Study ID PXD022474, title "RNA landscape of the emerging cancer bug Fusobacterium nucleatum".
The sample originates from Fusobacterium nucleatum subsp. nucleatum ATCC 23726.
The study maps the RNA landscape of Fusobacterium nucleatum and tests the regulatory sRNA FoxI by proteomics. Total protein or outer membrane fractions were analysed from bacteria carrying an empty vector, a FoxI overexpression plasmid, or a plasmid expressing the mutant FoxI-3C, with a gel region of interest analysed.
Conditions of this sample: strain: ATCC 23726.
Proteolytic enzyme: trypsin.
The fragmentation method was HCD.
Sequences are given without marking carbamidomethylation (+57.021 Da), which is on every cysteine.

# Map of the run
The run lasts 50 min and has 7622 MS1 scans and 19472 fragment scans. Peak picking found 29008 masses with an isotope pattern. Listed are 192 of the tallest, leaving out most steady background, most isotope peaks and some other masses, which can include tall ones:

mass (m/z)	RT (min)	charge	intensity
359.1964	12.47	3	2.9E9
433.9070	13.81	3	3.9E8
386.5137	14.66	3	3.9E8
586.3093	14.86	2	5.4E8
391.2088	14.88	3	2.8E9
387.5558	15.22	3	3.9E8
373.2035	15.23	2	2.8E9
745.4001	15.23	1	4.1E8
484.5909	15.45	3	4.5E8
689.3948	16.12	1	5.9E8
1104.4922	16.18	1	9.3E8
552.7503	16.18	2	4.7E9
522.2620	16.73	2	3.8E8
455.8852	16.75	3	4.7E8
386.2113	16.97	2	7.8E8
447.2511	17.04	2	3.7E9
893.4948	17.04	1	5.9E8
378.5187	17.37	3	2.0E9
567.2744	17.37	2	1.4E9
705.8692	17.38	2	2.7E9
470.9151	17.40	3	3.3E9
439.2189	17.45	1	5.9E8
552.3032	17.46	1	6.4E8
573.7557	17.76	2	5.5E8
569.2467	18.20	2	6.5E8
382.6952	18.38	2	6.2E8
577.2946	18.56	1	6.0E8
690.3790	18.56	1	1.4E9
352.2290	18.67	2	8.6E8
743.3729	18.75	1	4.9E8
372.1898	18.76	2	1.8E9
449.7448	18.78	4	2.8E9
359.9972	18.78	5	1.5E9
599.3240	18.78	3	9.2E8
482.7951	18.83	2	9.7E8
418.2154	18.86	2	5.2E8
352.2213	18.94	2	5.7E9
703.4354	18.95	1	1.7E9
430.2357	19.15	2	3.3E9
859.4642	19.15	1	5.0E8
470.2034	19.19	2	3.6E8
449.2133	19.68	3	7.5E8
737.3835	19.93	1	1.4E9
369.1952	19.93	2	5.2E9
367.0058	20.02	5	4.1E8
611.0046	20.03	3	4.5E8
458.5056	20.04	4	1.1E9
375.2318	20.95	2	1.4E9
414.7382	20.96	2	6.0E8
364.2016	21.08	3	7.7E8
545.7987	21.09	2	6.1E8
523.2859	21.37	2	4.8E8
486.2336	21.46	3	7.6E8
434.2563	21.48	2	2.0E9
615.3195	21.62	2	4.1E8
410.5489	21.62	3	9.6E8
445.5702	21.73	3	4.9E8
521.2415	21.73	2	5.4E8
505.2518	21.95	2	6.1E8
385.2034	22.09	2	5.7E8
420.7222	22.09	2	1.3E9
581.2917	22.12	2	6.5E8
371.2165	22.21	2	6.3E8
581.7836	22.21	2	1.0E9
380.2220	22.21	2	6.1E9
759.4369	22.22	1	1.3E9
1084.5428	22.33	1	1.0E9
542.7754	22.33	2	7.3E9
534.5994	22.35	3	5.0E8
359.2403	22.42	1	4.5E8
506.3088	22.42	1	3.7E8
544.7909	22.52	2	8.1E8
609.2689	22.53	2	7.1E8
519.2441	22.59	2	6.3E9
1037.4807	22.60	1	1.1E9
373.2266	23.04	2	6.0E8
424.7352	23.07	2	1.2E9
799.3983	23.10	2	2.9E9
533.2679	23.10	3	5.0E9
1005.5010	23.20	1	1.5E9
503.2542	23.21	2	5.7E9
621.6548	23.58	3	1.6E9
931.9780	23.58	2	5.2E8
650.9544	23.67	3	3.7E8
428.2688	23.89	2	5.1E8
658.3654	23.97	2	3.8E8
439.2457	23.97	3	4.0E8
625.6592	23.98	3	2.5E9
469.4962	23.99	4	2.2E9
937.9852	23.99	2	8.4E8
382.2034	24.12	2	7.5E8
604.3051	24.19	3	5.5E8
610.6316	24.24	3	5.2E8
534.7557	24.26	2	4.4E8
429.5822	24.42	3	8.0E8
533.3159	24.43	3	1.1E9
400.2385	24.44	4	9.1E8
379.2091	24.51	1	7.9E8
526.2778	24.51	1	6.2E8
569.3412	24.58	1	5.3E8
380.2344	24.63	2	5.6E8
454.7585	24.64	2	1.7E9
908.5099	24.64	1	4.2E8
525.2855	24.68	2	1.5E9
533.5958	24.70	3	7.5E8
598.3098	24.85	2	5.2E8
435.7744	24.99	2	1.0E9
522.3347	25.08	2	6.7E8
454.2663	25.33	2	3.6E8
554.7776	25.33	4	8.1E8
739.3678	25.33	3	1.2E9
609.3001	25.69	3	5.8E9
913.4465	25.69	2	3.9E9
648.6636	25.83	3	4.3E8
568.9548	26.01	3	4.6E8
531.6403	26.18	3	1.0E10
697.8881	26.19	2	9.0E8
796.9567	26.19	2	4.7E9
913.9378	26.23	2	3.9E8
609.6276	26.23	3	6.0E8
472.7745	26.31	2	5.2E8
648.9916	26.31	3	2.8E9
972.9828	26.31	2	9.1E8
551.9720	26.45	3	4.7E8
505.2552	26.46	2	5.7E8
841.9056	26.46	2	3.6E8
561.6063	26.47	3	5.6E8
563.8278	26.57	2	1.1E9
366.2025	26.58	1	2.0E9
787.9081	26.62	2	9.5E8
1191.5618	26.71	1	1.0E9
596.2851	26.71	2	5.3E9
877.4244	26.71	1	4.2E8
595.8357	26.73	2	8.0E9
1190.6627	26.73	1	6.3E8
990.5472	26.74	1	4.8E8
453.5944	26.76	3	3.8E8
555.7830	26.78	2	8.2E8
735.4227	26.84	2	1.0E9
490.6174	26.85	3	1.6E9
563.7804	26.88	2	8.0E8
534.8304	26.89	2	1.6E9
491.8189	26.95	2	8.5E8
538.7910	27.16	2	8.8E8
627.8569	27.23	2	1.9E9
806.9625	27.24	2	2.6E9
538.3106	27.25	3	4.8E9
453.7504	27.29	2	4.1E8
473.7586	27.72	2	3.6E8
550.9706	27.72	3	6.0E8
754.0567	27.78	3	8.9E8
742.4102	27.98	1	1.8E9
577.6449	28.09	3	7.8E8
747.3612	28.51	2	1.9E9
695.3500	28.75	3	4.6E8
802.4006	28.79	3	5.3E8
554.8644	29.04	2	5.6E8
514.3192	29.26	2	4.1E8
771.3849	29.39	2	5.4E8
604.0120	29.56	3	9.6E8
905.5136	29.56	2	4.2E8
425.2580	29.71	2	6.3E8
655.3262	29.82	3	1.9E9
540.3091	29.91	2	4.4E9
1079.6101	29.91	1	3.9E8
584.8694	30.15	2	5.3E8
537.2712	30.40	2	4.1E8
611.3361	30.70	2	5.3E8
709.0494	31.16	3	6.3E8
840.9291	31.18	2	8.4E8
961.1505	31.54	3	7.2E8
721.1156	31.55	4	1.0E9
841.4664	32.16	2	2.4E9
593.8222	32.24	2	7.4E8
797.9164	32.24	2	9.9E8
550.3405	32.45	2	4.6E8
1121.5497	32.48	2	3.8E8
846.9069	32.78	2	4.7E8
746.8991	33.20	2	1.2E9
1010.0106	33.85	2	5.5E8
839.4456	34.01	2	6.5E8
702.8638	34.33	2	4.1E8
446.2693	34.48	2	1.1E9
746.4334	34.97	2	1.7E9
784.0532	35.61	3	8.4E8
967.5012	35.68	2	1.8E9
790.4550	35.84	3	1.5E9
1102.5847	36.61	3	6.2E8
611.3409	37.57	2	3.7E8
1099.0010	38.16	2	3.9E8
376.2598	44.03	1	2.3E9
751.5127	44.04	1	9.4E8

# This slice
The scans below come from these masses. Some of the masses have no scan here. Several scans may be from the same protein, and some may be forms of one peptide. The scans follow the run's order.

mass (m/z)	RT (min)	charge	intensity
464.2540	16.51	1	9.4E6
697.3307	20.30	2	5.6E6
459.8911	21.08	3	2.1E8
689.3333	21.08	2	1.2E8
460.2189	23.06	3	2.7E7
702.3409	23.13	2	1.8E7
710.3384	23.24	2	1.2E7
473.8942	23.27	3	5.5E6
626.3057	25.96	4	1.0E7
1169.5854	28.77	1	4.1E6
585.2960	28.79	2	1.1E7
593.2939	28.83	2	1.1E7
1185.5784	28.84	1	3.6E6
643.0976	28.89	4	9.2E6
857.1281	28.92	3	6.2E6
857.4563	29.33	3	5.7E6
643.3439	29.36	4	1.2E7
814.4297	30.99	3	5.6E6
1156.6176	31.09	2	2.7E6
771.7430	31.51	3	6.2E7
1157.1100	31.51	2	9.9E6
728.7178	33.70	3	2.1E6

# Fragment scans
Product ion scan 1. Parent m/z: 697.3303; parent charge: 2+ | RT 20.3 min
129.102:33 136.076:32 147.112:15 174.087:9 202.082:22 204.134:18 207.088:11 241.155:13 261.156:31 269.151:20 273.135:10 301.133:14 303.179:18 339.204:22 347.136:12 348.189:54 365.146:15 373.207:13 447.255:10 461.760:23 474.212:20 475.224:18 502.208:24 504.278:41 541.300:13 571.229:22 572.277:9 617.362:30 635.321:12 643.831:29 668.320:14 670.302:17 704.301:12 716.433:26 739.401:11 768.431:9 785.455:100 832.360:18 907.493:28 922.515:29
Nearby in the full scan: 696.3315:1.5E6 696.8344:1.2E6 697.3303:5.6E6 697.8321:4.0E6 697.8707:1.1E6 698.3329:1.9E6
Fragment annotation: 147.112: y1+ | 204.134: y2+ | 261.156: y3+ | 348.189: y4+ | 447.255: y5+ | 504.278: y6+ | 617.362: y7+ | 716.433: y8+ | 202.082: b2+ | 365.146: b3+ | 474.212: b8++ | 129.102: y1-H2O+ | 347.136: b3-H2O+ | 174.087: a2+ | 136.076: imm. Y
Possible peptides:
- NSYH[Oxidation]CVIGVSGGK	75%
From: N-acetyl sugar amidotransferase (HMPREF0397_1941, D5RFF6), if the peptide is right

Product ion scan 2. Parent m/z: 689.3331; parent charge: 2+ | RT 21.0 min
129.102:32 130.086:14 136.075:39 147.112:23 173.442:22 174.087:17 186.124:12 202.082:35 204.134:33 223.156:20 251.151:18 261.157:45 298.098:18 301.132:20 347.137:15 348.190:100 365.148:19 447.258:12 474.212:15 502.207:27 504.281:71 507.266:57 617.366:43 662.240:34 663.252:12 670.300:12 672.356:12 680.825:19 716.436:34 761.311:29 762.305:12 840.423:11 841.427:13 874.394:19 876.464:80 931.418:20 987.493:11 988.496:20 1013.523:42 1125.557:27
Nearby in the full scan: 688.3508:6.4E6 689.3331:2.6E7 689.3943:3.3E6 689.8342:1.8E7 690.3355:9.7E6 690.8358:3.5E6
Fragment annotation: 147.112: y1+ | 204.134: y2+ | 261.157: y3+ | 348.190: y4+ | 447.258: y5+ | 504.281: y6+ | 617.366: y7+ | 716.436: y8+ | 876.464: y9+ | 1013.523: y10+ | 507.266: y10++ | 202.082: b2+ | 365.148: b3+ | 502.207: b4+ | 662.240: b5+ | 761.311: b6+ | 874.394: b7+ | 931.418: b8+ | 129.102: y1-H2O+ | 130.086: y1-NH3+ | 186.124: y2-H2O+ | 347.137: b3-H2O+ | 174.087: a2+ | 474.212: a4+ | 680.825: prec-NH3++ | 298.098: int. HC | 301.132: int. YH | 136.075: imm. Y
Possible peptides:
- NSYHCVIGVSGGK	99%
From: N-acetyl sugar amidotransferase (HMPREF0397_1941, D5RFF6)

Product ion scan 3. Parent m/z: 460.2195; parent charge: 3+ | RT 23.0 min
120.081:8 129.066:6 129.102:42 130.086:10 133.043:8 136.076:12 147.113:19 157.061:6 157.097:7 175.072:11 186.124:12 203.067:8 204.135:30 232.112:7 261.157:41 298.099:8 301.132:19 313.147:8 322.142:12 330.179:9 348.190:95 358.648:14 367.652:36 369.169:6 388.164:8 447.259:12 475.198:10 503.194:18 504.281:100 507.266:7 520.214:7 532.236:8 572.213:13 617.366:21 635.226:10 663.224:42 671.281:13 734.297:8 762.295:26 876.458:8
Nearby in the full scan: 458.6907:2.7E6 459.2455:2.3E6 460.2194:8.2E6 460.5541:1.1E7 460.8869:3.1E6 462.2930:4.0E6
Relative to scan 2, the neutral mass is about 0.99 Da heavier. Shared peaks include scan 2's y2+, y3+, y4+, y5+, y6+, y7+, y9+ and y10++. Moved by the same mass: that scan's b2+ to 203.067, b4+ to 503.194, b5+ to 663.224, b6+ to 762.295.
Fragment annotation: 147.113: y1+ | 204.135: y2+ | 261.157: y3+ | 348.190: y4+ | 447.259: y5+ | 504.281: y6+ | 617.366: y7+ | 876.458: y9+ | 507.266: y10++ | 203.067: b2+ | 503.194: b4+ | 663.224: b5+ | 762.295: b6+ | 129.102: y1-H2O+ | 130.086: y1-NH3+ | 186.124: y2-H2O+ | 330.179: y4-H2O+ | 175.072: a2+ | 475.198: a4+ | 635.226: a5+ | 734.297: a6+ | 157.097: int. GV | 298.099: int. HC | 301.132: int. YH | 388.164: int. SYH | 133.043: imm. C(cam) | 136.076: imm. Y
Possible peptides:
- N[Deamidated]SYHCVIGVSGGK	98%
From: N-acetyl sugar amidotransferase (HMPREF0397_1941, D5RFF6)

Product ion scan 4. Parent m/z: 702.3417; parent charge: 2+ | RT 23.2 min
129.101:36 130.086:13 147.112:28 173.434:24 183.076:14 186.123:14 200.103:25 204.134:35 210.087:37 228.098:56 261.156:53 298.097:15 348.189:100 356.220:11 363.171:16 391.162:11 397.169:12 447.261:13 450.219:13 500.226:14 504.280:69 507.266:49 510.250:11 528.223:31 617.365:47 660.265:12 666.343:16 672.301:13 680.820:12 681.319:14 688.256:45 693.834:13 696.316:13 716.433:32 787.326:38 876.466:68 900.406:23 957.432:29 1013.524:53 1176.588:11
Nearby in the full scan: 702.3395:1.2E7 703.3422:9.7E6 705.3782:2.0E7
Compared with scan 2, the neutral mass is about 26.02 Da heavier. Recurring here: that scan's y4+, y5+, y6+, y7+, y8+, y9+, y10+ and y10++. Shifted by that mass: that scan's b2+ to 228.098, b3+ to 391.162, b4+ to 528.223, b5+ to 688.256, b6+ to 787.326.
Fragment annotation: 147.112: y1+ | 204.134: y2+ | 261.156: y3+ | 348.189: y4+ | 447.261: y5+ | 504.280: y6+ | 617.365: y7+ | 716.433: y8+ | 876.466: y9+ | 1013.524: y10+ | 507.266: y10++ | 1176.588: y11+ | 228.098: b2+ | 391.162: b3+ | 528.223: b4+ | 688.256: b5+ | 787.326: b6+ | 900.406: b7+ | 957.432: b8+ | 129.101: y1-H2O+ | 130.086: y1-NH3+ | 186.123: y2-H2O+ | 210.087: b2-H2O+ | 200.103: a2+ | 363.171: a3+ | 500.226: a4+ | 693.834: prec-NH3++ | 298.097: int. HC | 397.169: int. HCV | 510.250: int. HCVI
Possible peptides:
- [Delta:H(2)C(2)]-NSYHCVIGVSGGK	90%
From: N-acetyl sugar amidotransferase (HMPREF0397_1941, D5RFF6)

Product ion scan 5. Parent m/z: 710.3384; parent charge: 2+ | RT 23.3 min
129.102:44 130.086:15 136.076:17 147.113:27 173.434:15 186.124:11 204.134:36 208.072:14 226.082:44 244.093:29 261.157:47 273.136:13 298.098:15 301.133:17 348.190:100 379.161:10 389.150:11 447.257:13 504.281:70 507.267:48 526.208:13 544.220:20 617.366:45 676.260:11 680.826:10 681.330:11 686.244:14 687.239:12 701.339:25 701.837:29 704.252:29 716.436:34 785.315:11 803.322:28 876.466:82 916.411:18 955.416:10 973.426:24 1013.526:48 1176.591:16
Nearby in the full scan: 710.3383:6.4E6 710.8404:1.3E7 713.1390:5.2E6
Compared with scan 2, this peptide measures about 42.01 Da heavier. The peaks in common include that scan's y4+, y5+, y6+, y7+, y8+, y9+, y10+ and y10++. Moved by the same mass: scan 2's b2+ to 244.093, b4+ to 544.220, b5+ to 704.252, b6+ to 803.322, b7+ to 916.411.
Fragment annotation: 147.113: y1+ | 204.134: y2+ | 261.157: y3+ | 348.190: y4+ | 447.257: y5+ | 504.281: y6+ | 617.366: y7+ | 716.436: y8+ | 876.466: y9+ | 1013.526: y10+ | 507.267: y10++ | 1176.591: y11+ | 244.093: b2+ | 544.220: b4+ | 704.252: b5+ | 803.322: b6+ | 916.411: b7+ | 973.426: b8+ | 129.102: y1-H2O+ | 130.086: y1-NH3+ | 186.124: y2-H2O+ | 226.082: b2-H2O+ | 389.150: b3-H2O+ | 526.208: b4-H2O+ | 686.244: b5-H2O+ | 785.315: b6-H2O+ | 955.416: b8-H2O+ | 379.161: a3+ | 676.260: a5+ | 701.339: prec-H2O++ | 701.837: prec-NH3++ | 273.136: int. YH-CO | 298.098: int. HC | 301.133: int. YH | 136.076: imm. Y
Possible peptides:
- [Acetyl]-NSYHCVIGVSGGK	90%
From: N-acetyl sugar amidotransferase (HMPREF0397_1941, D5RFF6)

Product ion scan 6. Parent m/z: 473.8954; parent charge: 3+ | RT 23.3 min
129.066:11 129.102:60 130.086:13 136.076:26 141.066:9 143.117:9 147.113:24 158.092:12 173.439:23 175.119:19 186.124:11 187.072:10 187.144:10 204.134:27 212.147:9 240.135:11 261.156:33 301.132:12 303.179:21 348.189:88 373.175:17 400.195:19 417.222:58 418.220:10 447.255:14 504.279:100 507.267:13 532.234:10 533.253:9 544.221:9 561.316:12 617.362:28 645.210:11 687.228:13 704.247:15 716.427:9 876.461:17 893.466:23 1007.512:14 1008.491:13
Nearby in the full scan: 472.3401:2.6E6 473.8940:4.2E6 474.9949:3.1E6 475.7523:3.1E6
The same neutral mass as scan 5, in a different charge state and at about the same time. Recurring here: that scan's y3+, y4+, y5+, y6+, y7+, y8+, y9+ and y10++.
Fragment annotation: 147.113: y1+ | 204.134: y2+ | 261.156: y3+ | 348.189: y4+ | 447.255: y5+ | 504.279: y6+ | 617.362: y7+ | 716.427: y8+ | 876.461: y9+ | 507.267: y10++ | 544.221: b4+ | 704.247: b5+ | 129.102: y1-H2O+ | 130.086: y1-NH3+ | 186.124: y2-H2O+ | 129.066: a1+ | 301.132: int. YH | 136.076: imm. Y
Possible peptides:
- [Acetyl]-NSYHCVIGVSGGK	90%
From: N-acetyl sugar amidotransferase (HMPREF0397_1941, D5RFF6)

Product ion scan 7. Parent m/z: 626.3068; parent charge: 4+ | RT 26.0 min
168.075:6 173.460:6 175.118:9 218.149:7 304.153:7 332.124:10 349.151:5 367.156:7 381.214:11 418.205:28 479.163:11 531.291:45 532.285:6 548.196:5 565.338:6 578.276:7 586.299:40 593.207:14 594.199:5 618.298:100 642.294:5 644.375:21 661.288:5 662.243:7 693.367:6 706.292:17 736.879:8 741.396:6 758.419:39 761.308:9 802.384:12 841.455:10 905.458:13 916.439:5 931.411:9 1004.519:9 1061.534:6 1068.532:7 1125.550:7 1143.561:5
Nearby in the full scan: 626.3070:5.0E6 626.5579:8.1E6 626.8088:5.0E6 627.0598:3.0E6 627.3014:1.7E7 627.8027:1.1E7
Compared with scan 2, the neutral mass is about 1124.55 Da heavier. Shared peaks include that scan's b5+, b6+ and b8+.
Fragment annotation: 218.149: y2+ | 381.214: y3+ | 565.338: y5+ | 1143.561: y10+ | 693.367: y13++ | 736.879: y14++ | 662.243: b5+ | 761.308: b6+ | 931.411: b8+ | 1125.550: y10-H2O+
Possible peptides:
- NSYHCVIGVSGGKDSTFQAIYAK	90%
From: N-acetyl sugar amidotransferase (HMPREF0397_1941, D5RFF6)
Probable second peptide in the scan: QGYM[Oxidation]NLLNER (2+), giving 349.151: b3+ | 418.205: y3+ | 531.291: y4+ | 644.375: y5+ | 758.419: y6+ | 905.458: y7+

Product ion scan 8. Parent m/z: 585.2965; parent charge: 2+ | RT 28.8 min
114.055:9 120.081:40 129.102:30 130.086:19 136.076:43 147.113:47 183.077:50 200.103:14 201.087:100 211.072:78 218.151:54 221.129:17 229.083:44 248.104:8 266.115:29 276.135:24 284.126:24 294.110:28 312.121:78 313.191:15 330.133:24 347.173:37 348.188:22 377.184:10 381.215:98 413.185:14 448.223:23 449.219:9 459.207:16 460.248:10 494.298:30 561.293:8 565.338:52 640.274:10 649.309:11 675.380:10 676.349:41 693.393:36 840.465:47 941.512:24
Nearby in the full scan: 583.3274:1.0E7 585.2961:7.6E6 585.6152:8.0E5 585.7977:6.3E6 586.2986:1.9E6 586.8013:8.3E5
Against scan 7, the neutral mass is about 1332.62 Da lighter. Shared peaks include scan 7's y2+, y3+ and y5+.
Fragment annotation: 147.113: y1+ | 218.151: y2+ | 381.215: y3+ | 494.298: y4+ | 565.338: y5+ | 693.393: y6+ | 840.465: y7+ | 941.512: y8+ | 229.083: b2+ | 330.133: b3+ | 129.102: y1-H2O+ | 130.086: y1-NH3+ | 211.072: b2-H2O+ | 312.121: b3-H2O+ | 114.055: a1+ | 201.087: a2+ | 200.103: int. QA | 276.135: int. FQ | 313.191: int. QAI | 347.173: int. FQA | 377.184: int. TFQ | 448.223: int. TFQA | 120.081: imm. F | 136.076: imm. Y
Possible peptides:
- [Delta:H(2)C(2)]-DSTFQAIYAK	85%
From: N-acetyl sugar amidotransferase (HMPREF0397_1941, D5RFF6)

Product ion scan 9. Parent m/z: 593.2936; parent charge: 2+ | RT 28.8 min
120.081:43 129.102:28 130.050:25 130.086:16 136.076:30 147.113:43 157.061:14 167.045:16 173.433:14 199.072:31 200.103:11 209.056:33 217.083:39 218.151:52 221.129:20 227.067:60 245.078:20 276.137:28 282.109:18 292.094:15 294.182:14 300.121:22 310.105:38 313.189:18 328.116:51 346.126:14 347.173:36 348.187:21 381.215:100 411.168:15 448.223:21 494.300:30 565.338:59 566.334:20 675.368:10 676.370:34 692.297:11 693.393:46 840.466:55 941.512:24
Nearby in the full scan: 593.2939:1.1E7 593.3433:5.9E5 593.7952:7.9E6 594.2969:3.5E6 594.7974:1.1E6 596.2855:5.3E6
Relative to scan 8, this peptide measures about 15.99 Da heavier. Recurring here: that scan's y1+, y2+, y3+, y4+, y5+, y6+, y7+ and y8+. Shifted by that mass: that scan's b2+ to 245.078, b3+ to 346.126.
Fragment annotation: 147.113: y1+ | 218.151: y2+ | 381.215: y3+ | 494.300: y4+ | 565.338: y5+ | 693.393: y6+ | 840.466: y7+ | 941.512: y8+ | 245.078: b2+ | 346.126: b3+ | 692.297: b6+ | 129.102: y1-H2O+ | 130.086: y1-NH3+ | 676.370: y6-NH3+ | 227.067: b2-H2O+ | 328.116: b3-H2O+ | 130.050: a1+ | 217.083: a2+ | 200.103: int. QA | 276.137: int. FQ | 313.189: int. QAI | 347.173: int. FQA | 448.223: int. TFQA | 120.081: imm. F | 136.076: imm. Y
Possible peptides:
- [Acetyl]-DSTFQAIYAK	85%
From: N-acetyl sugar amidotransferase (HMPREF0397_1941, D5RFF6)

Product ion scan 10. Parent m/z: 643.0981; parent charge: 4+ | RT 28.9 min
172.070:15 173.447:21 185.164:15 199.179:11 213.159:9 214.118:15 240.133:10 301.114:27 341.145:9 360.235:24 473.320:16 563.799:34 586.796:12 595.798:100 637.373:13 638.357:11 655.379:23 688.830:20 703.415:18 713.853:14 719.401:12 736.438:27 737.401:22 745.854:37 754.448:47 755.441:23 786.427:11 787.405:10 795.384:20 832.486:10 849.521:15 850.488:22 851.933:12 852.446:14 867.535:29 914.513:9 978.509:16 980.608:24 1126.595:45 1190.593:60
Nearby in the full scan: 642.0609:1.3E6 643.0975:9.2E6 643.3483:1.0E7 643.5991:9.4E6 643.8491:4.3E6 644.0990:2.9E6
Fragment annotation: 360.235: y3+ | 473.320: y4+ | 703.415: y6+ | 978.509: y8+ | 1190.593: y10+ | 595.798: y10++ | 688.830: y12++ | 745.854: y13++ | 795.384: y14++ | 851.933: y15++ | 655.379: b6+ | 754.448: b7+ | 867.535: b8+ | 980.608: b9+ | 914.513: y8-CH4SO+ | 1126.595: y10-CH4SO+ | 563.799: y10-CH4SO++ | 586.796: y10-H2O++ | 713.853: y13-CH4SO++ | 240.133: b2-H2O+ | 637.373: b6-H2O+ | 638.357: b6-NH3+ | 736.438: b7-H2O+ | 849.521: b8-H2O+ | 185.164: int. VL-CO | 213.159: int. VL | 214.118: int. NV | 301.114: int. NGE | 341.145: int. PDQ
Possible peptides:
- EKLGLNVLLVNGEPDQM[Oxidation]TEIGRK	99%
From: N-acetyl sugar amidotransferase (HMPREF0397_1941, D5RFF6)

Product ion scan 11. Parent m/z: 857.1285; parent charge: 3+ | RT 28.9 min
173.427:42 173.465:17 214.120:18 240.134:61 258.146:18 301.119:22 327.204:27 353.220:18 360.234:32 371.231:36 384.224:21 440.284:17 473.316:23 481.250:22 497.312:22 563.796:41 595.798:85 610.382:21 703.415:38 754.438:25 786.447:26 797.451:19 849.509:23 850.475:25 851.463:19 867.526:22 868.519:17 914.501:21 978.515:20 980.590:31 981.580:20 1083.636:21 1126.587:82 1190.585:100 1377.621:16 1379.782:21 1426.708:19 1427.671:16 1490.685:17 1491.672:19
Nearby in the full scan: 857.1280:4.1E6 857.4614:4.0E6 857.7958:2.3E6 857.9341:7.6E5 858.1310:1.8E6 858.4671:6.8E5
The same neutral mass as scan 10, at another charge and at about the same time. Recurring here: that scan's b7+, b8+, y3+, y4+, y6+, y8+, y10+ and y10++.
Fragment annotation: 360.234: y3+ | 473.316: y4+ | 703.415: y6+ | 978.515: y8+ | 1190.585: y10+ | 595.798: y10++ | 1490.685: y13+ | 258.146: b2+ | 371.231: b3+ | 754.438: b7+ | 867.526: b8+ | 1379.782: b13+ | 786.447: y7-CH4SO+ | 914.501: y8-CH4SO+ | 481.250: y8-NH3++ | 1126.587: y10-CH4SO+ | 563.796: y10-CH4SO++ | 240.134: b2-H2O+ | 353.220: b3-H2O+ | 849.509: b8-H2O+ | 851.463: prec-NH3+++ | 214.120: int. NV | 327.204: int. LNV | 384.224: int. GLNV | 440.284: int. LNVL
Possible peptides:
- EKLGLNVLLVNGEPDQM[Oxidation]TEIGRK	90%
From: N-acetyl sugar amidotransferase (HMPREF0397_1941, D5RFF6)

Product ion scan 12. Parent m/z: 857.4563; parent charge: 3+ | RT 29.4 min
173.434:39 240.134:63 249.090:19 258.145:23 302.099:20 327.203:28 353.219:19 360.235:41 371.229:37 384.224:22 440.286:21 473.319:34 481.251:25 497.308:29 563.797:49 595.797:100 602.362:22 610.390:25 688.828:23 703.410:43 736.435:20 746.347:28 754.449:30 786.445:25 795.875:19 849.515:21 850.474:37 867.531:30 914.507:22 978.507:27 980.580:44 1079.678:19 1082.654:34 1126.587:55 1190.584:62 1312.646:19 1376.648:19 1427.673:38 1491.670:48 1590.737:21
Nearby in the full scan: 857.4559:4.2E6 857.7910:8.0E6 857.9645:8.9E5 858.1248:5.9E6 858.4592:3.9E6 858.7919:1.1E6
Compared with scan 11, this peptide measures about 0.98 Da heavier. Shared peaks include that scan's b7+, b8+, y3+, y4+, y6+, y8+, y10+ and y10++. Shifted by that mass: that scan's y13+ to 1491.670.
Fragment annotation: 360.235: y3+ | 473.319: y4+ | 602.362: y5+ | 703.410: y6+ | 978.507: y8+ | 1190.584: y10+ | 595.797: y10++ | 1376.648: y12+ | 688.828: y12++ | 1491.670: y13+ | 746.347: y13++ | 1590.737: y14+ | 795.875: y14++ | 258.145: b2+ | 371.229: b3+ | 754.449: b7+ | 867.531: b8+ | 1079.678: b10+ | 786.445: y7-CH4SO+ | 914.507: y8-CH4SO+ | 1126.587: y10-CH4SO+ | 563.797: y10-CH4SO++ | 1312.646: y12-CH4SO+ | 1427.673: y13-CH4SO+ | 240.134: b2-H2O+ | 353.219: b3-H2O+ | 736.435: b7-H2O+ | 849.515: b8-H2O+ | 249.090: int. M[Oxidation]T | 302.099: int. N[Deamidated]GE | 327.203: int. LNV | 384.224: int. GLNV | 440.286: int. LNVL
Possible peptides:
- EKLGLNVLLVN[Deamidated]GEPDQM[Oxidation]TEIGRK	98%
From: N-acetyl sugar amidotransferase (HMPREF0397_1941, D5RFF6)

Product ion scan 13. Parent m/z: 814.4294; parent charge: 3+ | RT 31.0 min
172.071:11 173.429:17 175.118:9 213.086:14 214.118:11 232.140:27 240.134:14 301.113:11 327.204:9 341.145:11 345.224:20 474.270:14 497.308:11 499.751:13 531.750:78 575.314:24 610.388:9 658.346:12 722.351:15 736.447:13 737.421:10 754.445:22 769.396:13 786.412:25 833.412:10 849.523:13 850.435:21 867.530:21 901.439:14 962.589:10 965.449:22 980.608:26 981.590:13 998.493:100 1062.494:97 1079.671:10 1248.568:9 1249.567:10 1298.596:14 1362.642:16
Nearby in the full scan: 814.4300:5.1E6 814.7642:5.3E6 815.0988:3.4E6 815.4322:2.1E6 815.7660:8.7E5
Relative to scan 10, this peptide measures about 128.10 Da lighter. The peaks in common include scan 10's b7+, b8+ and b9+. Shifted by that mass, divided by the ion's charge: scan 10's y3+ to 232.140 (y2+ here), y4+ to 345.224 (y3+ here), y6+ to 575.314 (y5+ here), y10+ to 1062.494 (y9+ here), y10++ to 531.750 (y9++ here).
Fragment annotation: 175.118: y1+ | 232.140: y2+ | 345.224: y3+ | 474.270: y4+ | 575.314: y5+ | 722.351: y6+ | 965.449: y8+ | 1062.494: y9+ | 531.750: y9++ | 1248.568: y11+ | 754.445: b7+ | 867.530: b8+ | 980.608: b9+ | 1079.671: b10+ | 786.412: y7-CH4SO+ | 901.439: y8-CH4SO+ | 499.751: y9-CH4SO++ | 1298.596: y12-CH4SO+ | 998.493: y18-H2O++ | 240.134: b2-H2O+ | 736.447: b7-H2O+ | 737.421: b7-NH3+ | 849.523: b8-H2O+ | 962.589: b9-H2O+ | 172.071: int. NG | 213.086: int. PD | 214.118: int. NV | 301.113: int. NGE | 327.204: int. LNV | 341.145: int. PDQ | 1249.567: y11+ isotope
Possible peptides:
- EKLGLNVLLVNGEPDQM[Oxidation]TEIGR	99%
From: N-acetyl sugar amidotransferase (HMPREF0397_1941, D5RFF6)

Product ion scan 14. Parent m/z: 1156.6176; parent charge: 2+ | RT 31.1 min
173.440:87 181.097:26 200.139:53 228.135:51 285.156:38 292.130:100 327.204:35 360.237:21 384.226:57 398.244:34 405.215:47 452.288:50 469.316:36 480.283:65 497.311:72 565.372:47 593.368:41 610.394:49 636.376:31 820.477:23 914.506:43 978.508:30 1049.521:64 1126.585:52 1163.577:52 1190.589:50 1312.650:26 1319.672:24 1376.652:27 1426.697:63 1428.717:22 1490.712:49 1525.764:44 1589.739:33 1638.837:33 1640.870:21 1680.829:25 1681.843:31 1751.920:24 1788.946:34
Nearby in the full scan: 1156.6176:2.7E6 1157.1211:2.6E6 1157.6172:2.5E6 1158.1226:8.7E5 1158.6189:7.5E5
Compared with scan 10, the neutral mass is about 257.14 Da lighter. Recurring here: scan 10's y3+, y8+ and y10+. Moved by the same mass: scan 10's b6+ to 398.244 (b4+ here), b7+ to 497.311 (b5+ here), b8+ to 610.394 (b6+ here).
Fragment annotation: 360.237: y3+ | 978.508: y8+ | 1190.589: y10+ | 1376.652: y12+ | 398.244: b4+ | 497.311: b5+ | 610.394: b6+ | 914.506: y8-CH4SO+ | 1126.585: y10-CH4SO+ | 1312.650: y12-CH4SO+ | 1426.697: y13-CH4SO+ | 1525.764: y14-CH4SO+ | 480.283: b5-NH3+ | 593.368: b6-NH3+ | 469.316: a5+ | 285.156: int. GLN | 327.204: int. LNV | 384.226: int. GLNV
Possible peptides:
- LGLNVLLVNGEPDQM[Oxidation]TEIGRK	90%
From: N-acetyl sugar amidotransferase (HMPREF0397_1941, D5RFF6)

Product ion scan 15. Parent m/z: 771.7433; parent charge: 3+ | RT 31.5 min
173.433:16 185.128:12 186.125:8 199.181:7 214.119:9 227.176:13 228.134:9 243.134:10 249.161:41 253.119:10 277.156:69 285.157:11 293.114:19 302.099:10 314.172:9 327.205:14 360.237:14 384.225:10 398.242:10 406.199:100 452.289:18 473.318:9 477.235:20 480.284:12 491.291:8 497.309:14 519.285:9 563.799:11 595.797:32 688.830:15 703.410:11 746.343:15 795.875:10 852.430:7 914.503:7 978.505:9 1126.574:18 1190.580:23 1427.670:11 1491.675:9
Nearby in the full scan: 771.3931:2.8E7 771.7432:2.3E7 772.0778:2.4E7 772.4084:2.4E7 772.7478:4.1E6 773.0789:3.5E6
Compared with scan 14, the neutral mass is about 0.99 Da heavier. The peaks in common include that scan's b4+, b5+, y3+, y8+ and y10+.
Fragment annotation: 360.237: y3+ | 473.318: y4+ | 703.410: y6+ | 978.505: y8+ | 1190.580: y10+ | 595.797: y10++ | 688.830: y12++ | 1491.675: y13+ | 746.343: y13++ | 795.875: y14++ | 398.242: b4+ | 497.309: b5+ | 914.503: y8-CH4SO+ | 563.799: y10-CH4SO++ | 1427.670: y13-CH4SO+ | 480.284: b5-NH3+ | 285.157: int. GLN | 302.099: int. N[Deamidated]GE | 327.205: int. LNV | 384.225: int. GLNV
Possible peptides:
- LGLNVLLVN[Deamidated]GEPDQM[Oxidation]TEIGRK	98%
From: N-acetyl sugar amidotransferase (HMPREF0397_1941, D5RFF6)

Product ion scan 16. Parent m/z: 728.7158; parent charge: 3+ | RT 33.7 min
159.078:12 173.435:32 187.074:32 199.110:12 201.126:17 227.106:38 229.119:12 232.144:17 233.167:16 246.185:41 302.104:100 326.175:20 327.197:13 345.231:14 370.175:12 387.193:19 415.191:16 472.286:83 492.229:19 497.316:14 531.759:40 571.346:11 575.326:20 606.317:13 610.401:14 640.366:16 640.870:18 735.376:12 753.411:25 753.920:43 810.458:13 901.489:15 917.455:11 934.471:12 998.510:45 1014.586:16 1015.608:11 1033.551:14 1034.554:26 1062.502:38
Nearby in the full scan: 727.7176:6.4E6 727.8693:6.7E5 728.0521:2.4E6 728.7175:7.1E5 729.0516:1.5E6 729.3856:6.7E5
Against scan 14, this peptide measures about 128.10 Da lighter. The peaks in common include scan 14's b5+ and b6+. Shifted by that mass: that scan's y3+ to 232.144 (y2+ here), y10+ to 1062.502 (y9+ here).
Fragment annotation: 232.144: y2+ | 345.231: y3+ | 575.326: y5+ | 1062.502: y9+ | 531.759: y9++ | 497.316: b5+ | 610.401: b6+ | 998.510: y9-CH4SO+
Possible peptides:
- LGLNVLLVNGEPDQM[Oxidation]TEIGR	90%
From: N-acetyl sugar amidotransferase (HMPREF0397_1941, D5RFF6)

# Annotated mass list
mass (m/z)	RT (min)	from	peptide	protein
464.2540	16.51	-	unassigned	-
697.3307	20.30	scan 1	NSYH[Oxidation]CVIGVSGGK (uncertain)	N-acetyl sugar amidotransferase (D5RFF6), if the peptide is right
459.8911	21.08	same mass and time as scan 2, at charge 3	NSYHCVIGVSGGK	N-acetyl sugar amidotransferase (D5RFF6)
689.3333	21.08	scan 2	NSYHCVIGVSGGK	N-acetyl sugar amidotransferase (D5RFF6)
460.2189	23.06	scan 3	N[Deamidated]SYHCVIGVSGGK	N-acetyl sugar amidotransferase (D5RFF6)
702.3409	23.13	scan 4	[Delta:H(2)C(2)]-NSYHCVIGVSGGK	N-acetyl sugar amidotransferase (D5RFF6)
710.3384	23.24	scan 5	[Acetyl]-NSYHCVIGVSGGK	N-acetyl sugar amidotransferase (D5RFF6)
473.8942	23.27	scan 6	[Acetyl]-NSYHCVIGVSGGK	N-acetyl sugar amidotransferase (D5RFF6)
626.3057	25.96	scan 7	NSYHCVIGVSGGKDSTFQAIYAK	N-acetyl sugar amidotransferase (D5RFF6)
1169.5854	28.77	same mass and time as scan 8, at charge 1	[Delta:H(2)C(2)]-DSTFQAIYAK	N-acetyl sugar amidotransferase (D5RFF6)
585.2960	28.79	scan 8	[Delta:H(2)C(2)]-DSTFQAIYAK	N-acetyl sugar amidotransferase (D5RFF6)
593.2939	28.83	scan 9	[Acetyl]-DSTFQAIYAK	N-acetyl sugar amidotransferase (D5RFF6)
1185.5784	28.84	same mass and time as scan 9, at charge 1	[Acetyl]-DSTFQAIYAK	N-acetyl sugar amidotransferase (D5RFF6)
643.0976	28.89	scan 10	EKLGLNVLLVNGEPDQM[Oxidation]TEIGRK	N-acetyl sugar amidotransferase (D5RFF6)
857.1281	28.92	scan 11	EKLGLNVLLVNGEPDQM[Oxidation]TEIGRK	N-acetyl sugar amidotransferase (D5RFF6)
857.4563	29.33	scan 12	EKLGLNVLLVN[Deamidated]GEPDQM[Oxidation]TEIGRK	N-acetyl sugar amidotransferase (D5RFF6)
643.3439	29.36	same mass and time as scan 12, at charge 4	EKLGLNVLLVN[Deamidated]GEPDQM[Oxidation]TEIGRK	N-acetyl sugar amidotransferase (D5RFF6)
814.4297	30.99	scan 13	EKLGLNVLLVNGEPDQM[Oxidation]TEIGR	N-acetyl sugar amidotransferase (D5RFF6)
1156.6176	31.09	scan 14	LGLNVLLVNGEPDQM[Oxidation]TEIGRK	N-acetyl sugar amidotransferase (D5RFF6)
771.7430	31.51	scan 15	LGLNVLLVN[Deamidated]GEPDQM[Oxidation]TEIGRK	N-acetyl sugar amidotransferase (D5RFF6)
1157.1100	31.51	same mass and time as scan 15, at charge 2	LGLNVLLVN[Deamidated]GEPDQM[Oxidation]TEIGRK	N-acetyl sugar amidotransferase (D5RFF6)
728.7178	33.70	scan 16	LGLNVLLVNGEPDQM[Oxidation]TEIGR	N-acetyl sugar amidotransferase (D5RFF6)

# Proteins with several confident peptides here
- Scans 2, 3, 4, 5, 6, 7, 8, 9, 10, 11, 12, 13, 14, 15 and 16: 7 peptides of N-acetyl sugar amidotransferase (HMPREF0397_1941, D5RFF6). These scans cover residues 58-103 of its 374 residues. Scan 1 may belong here too.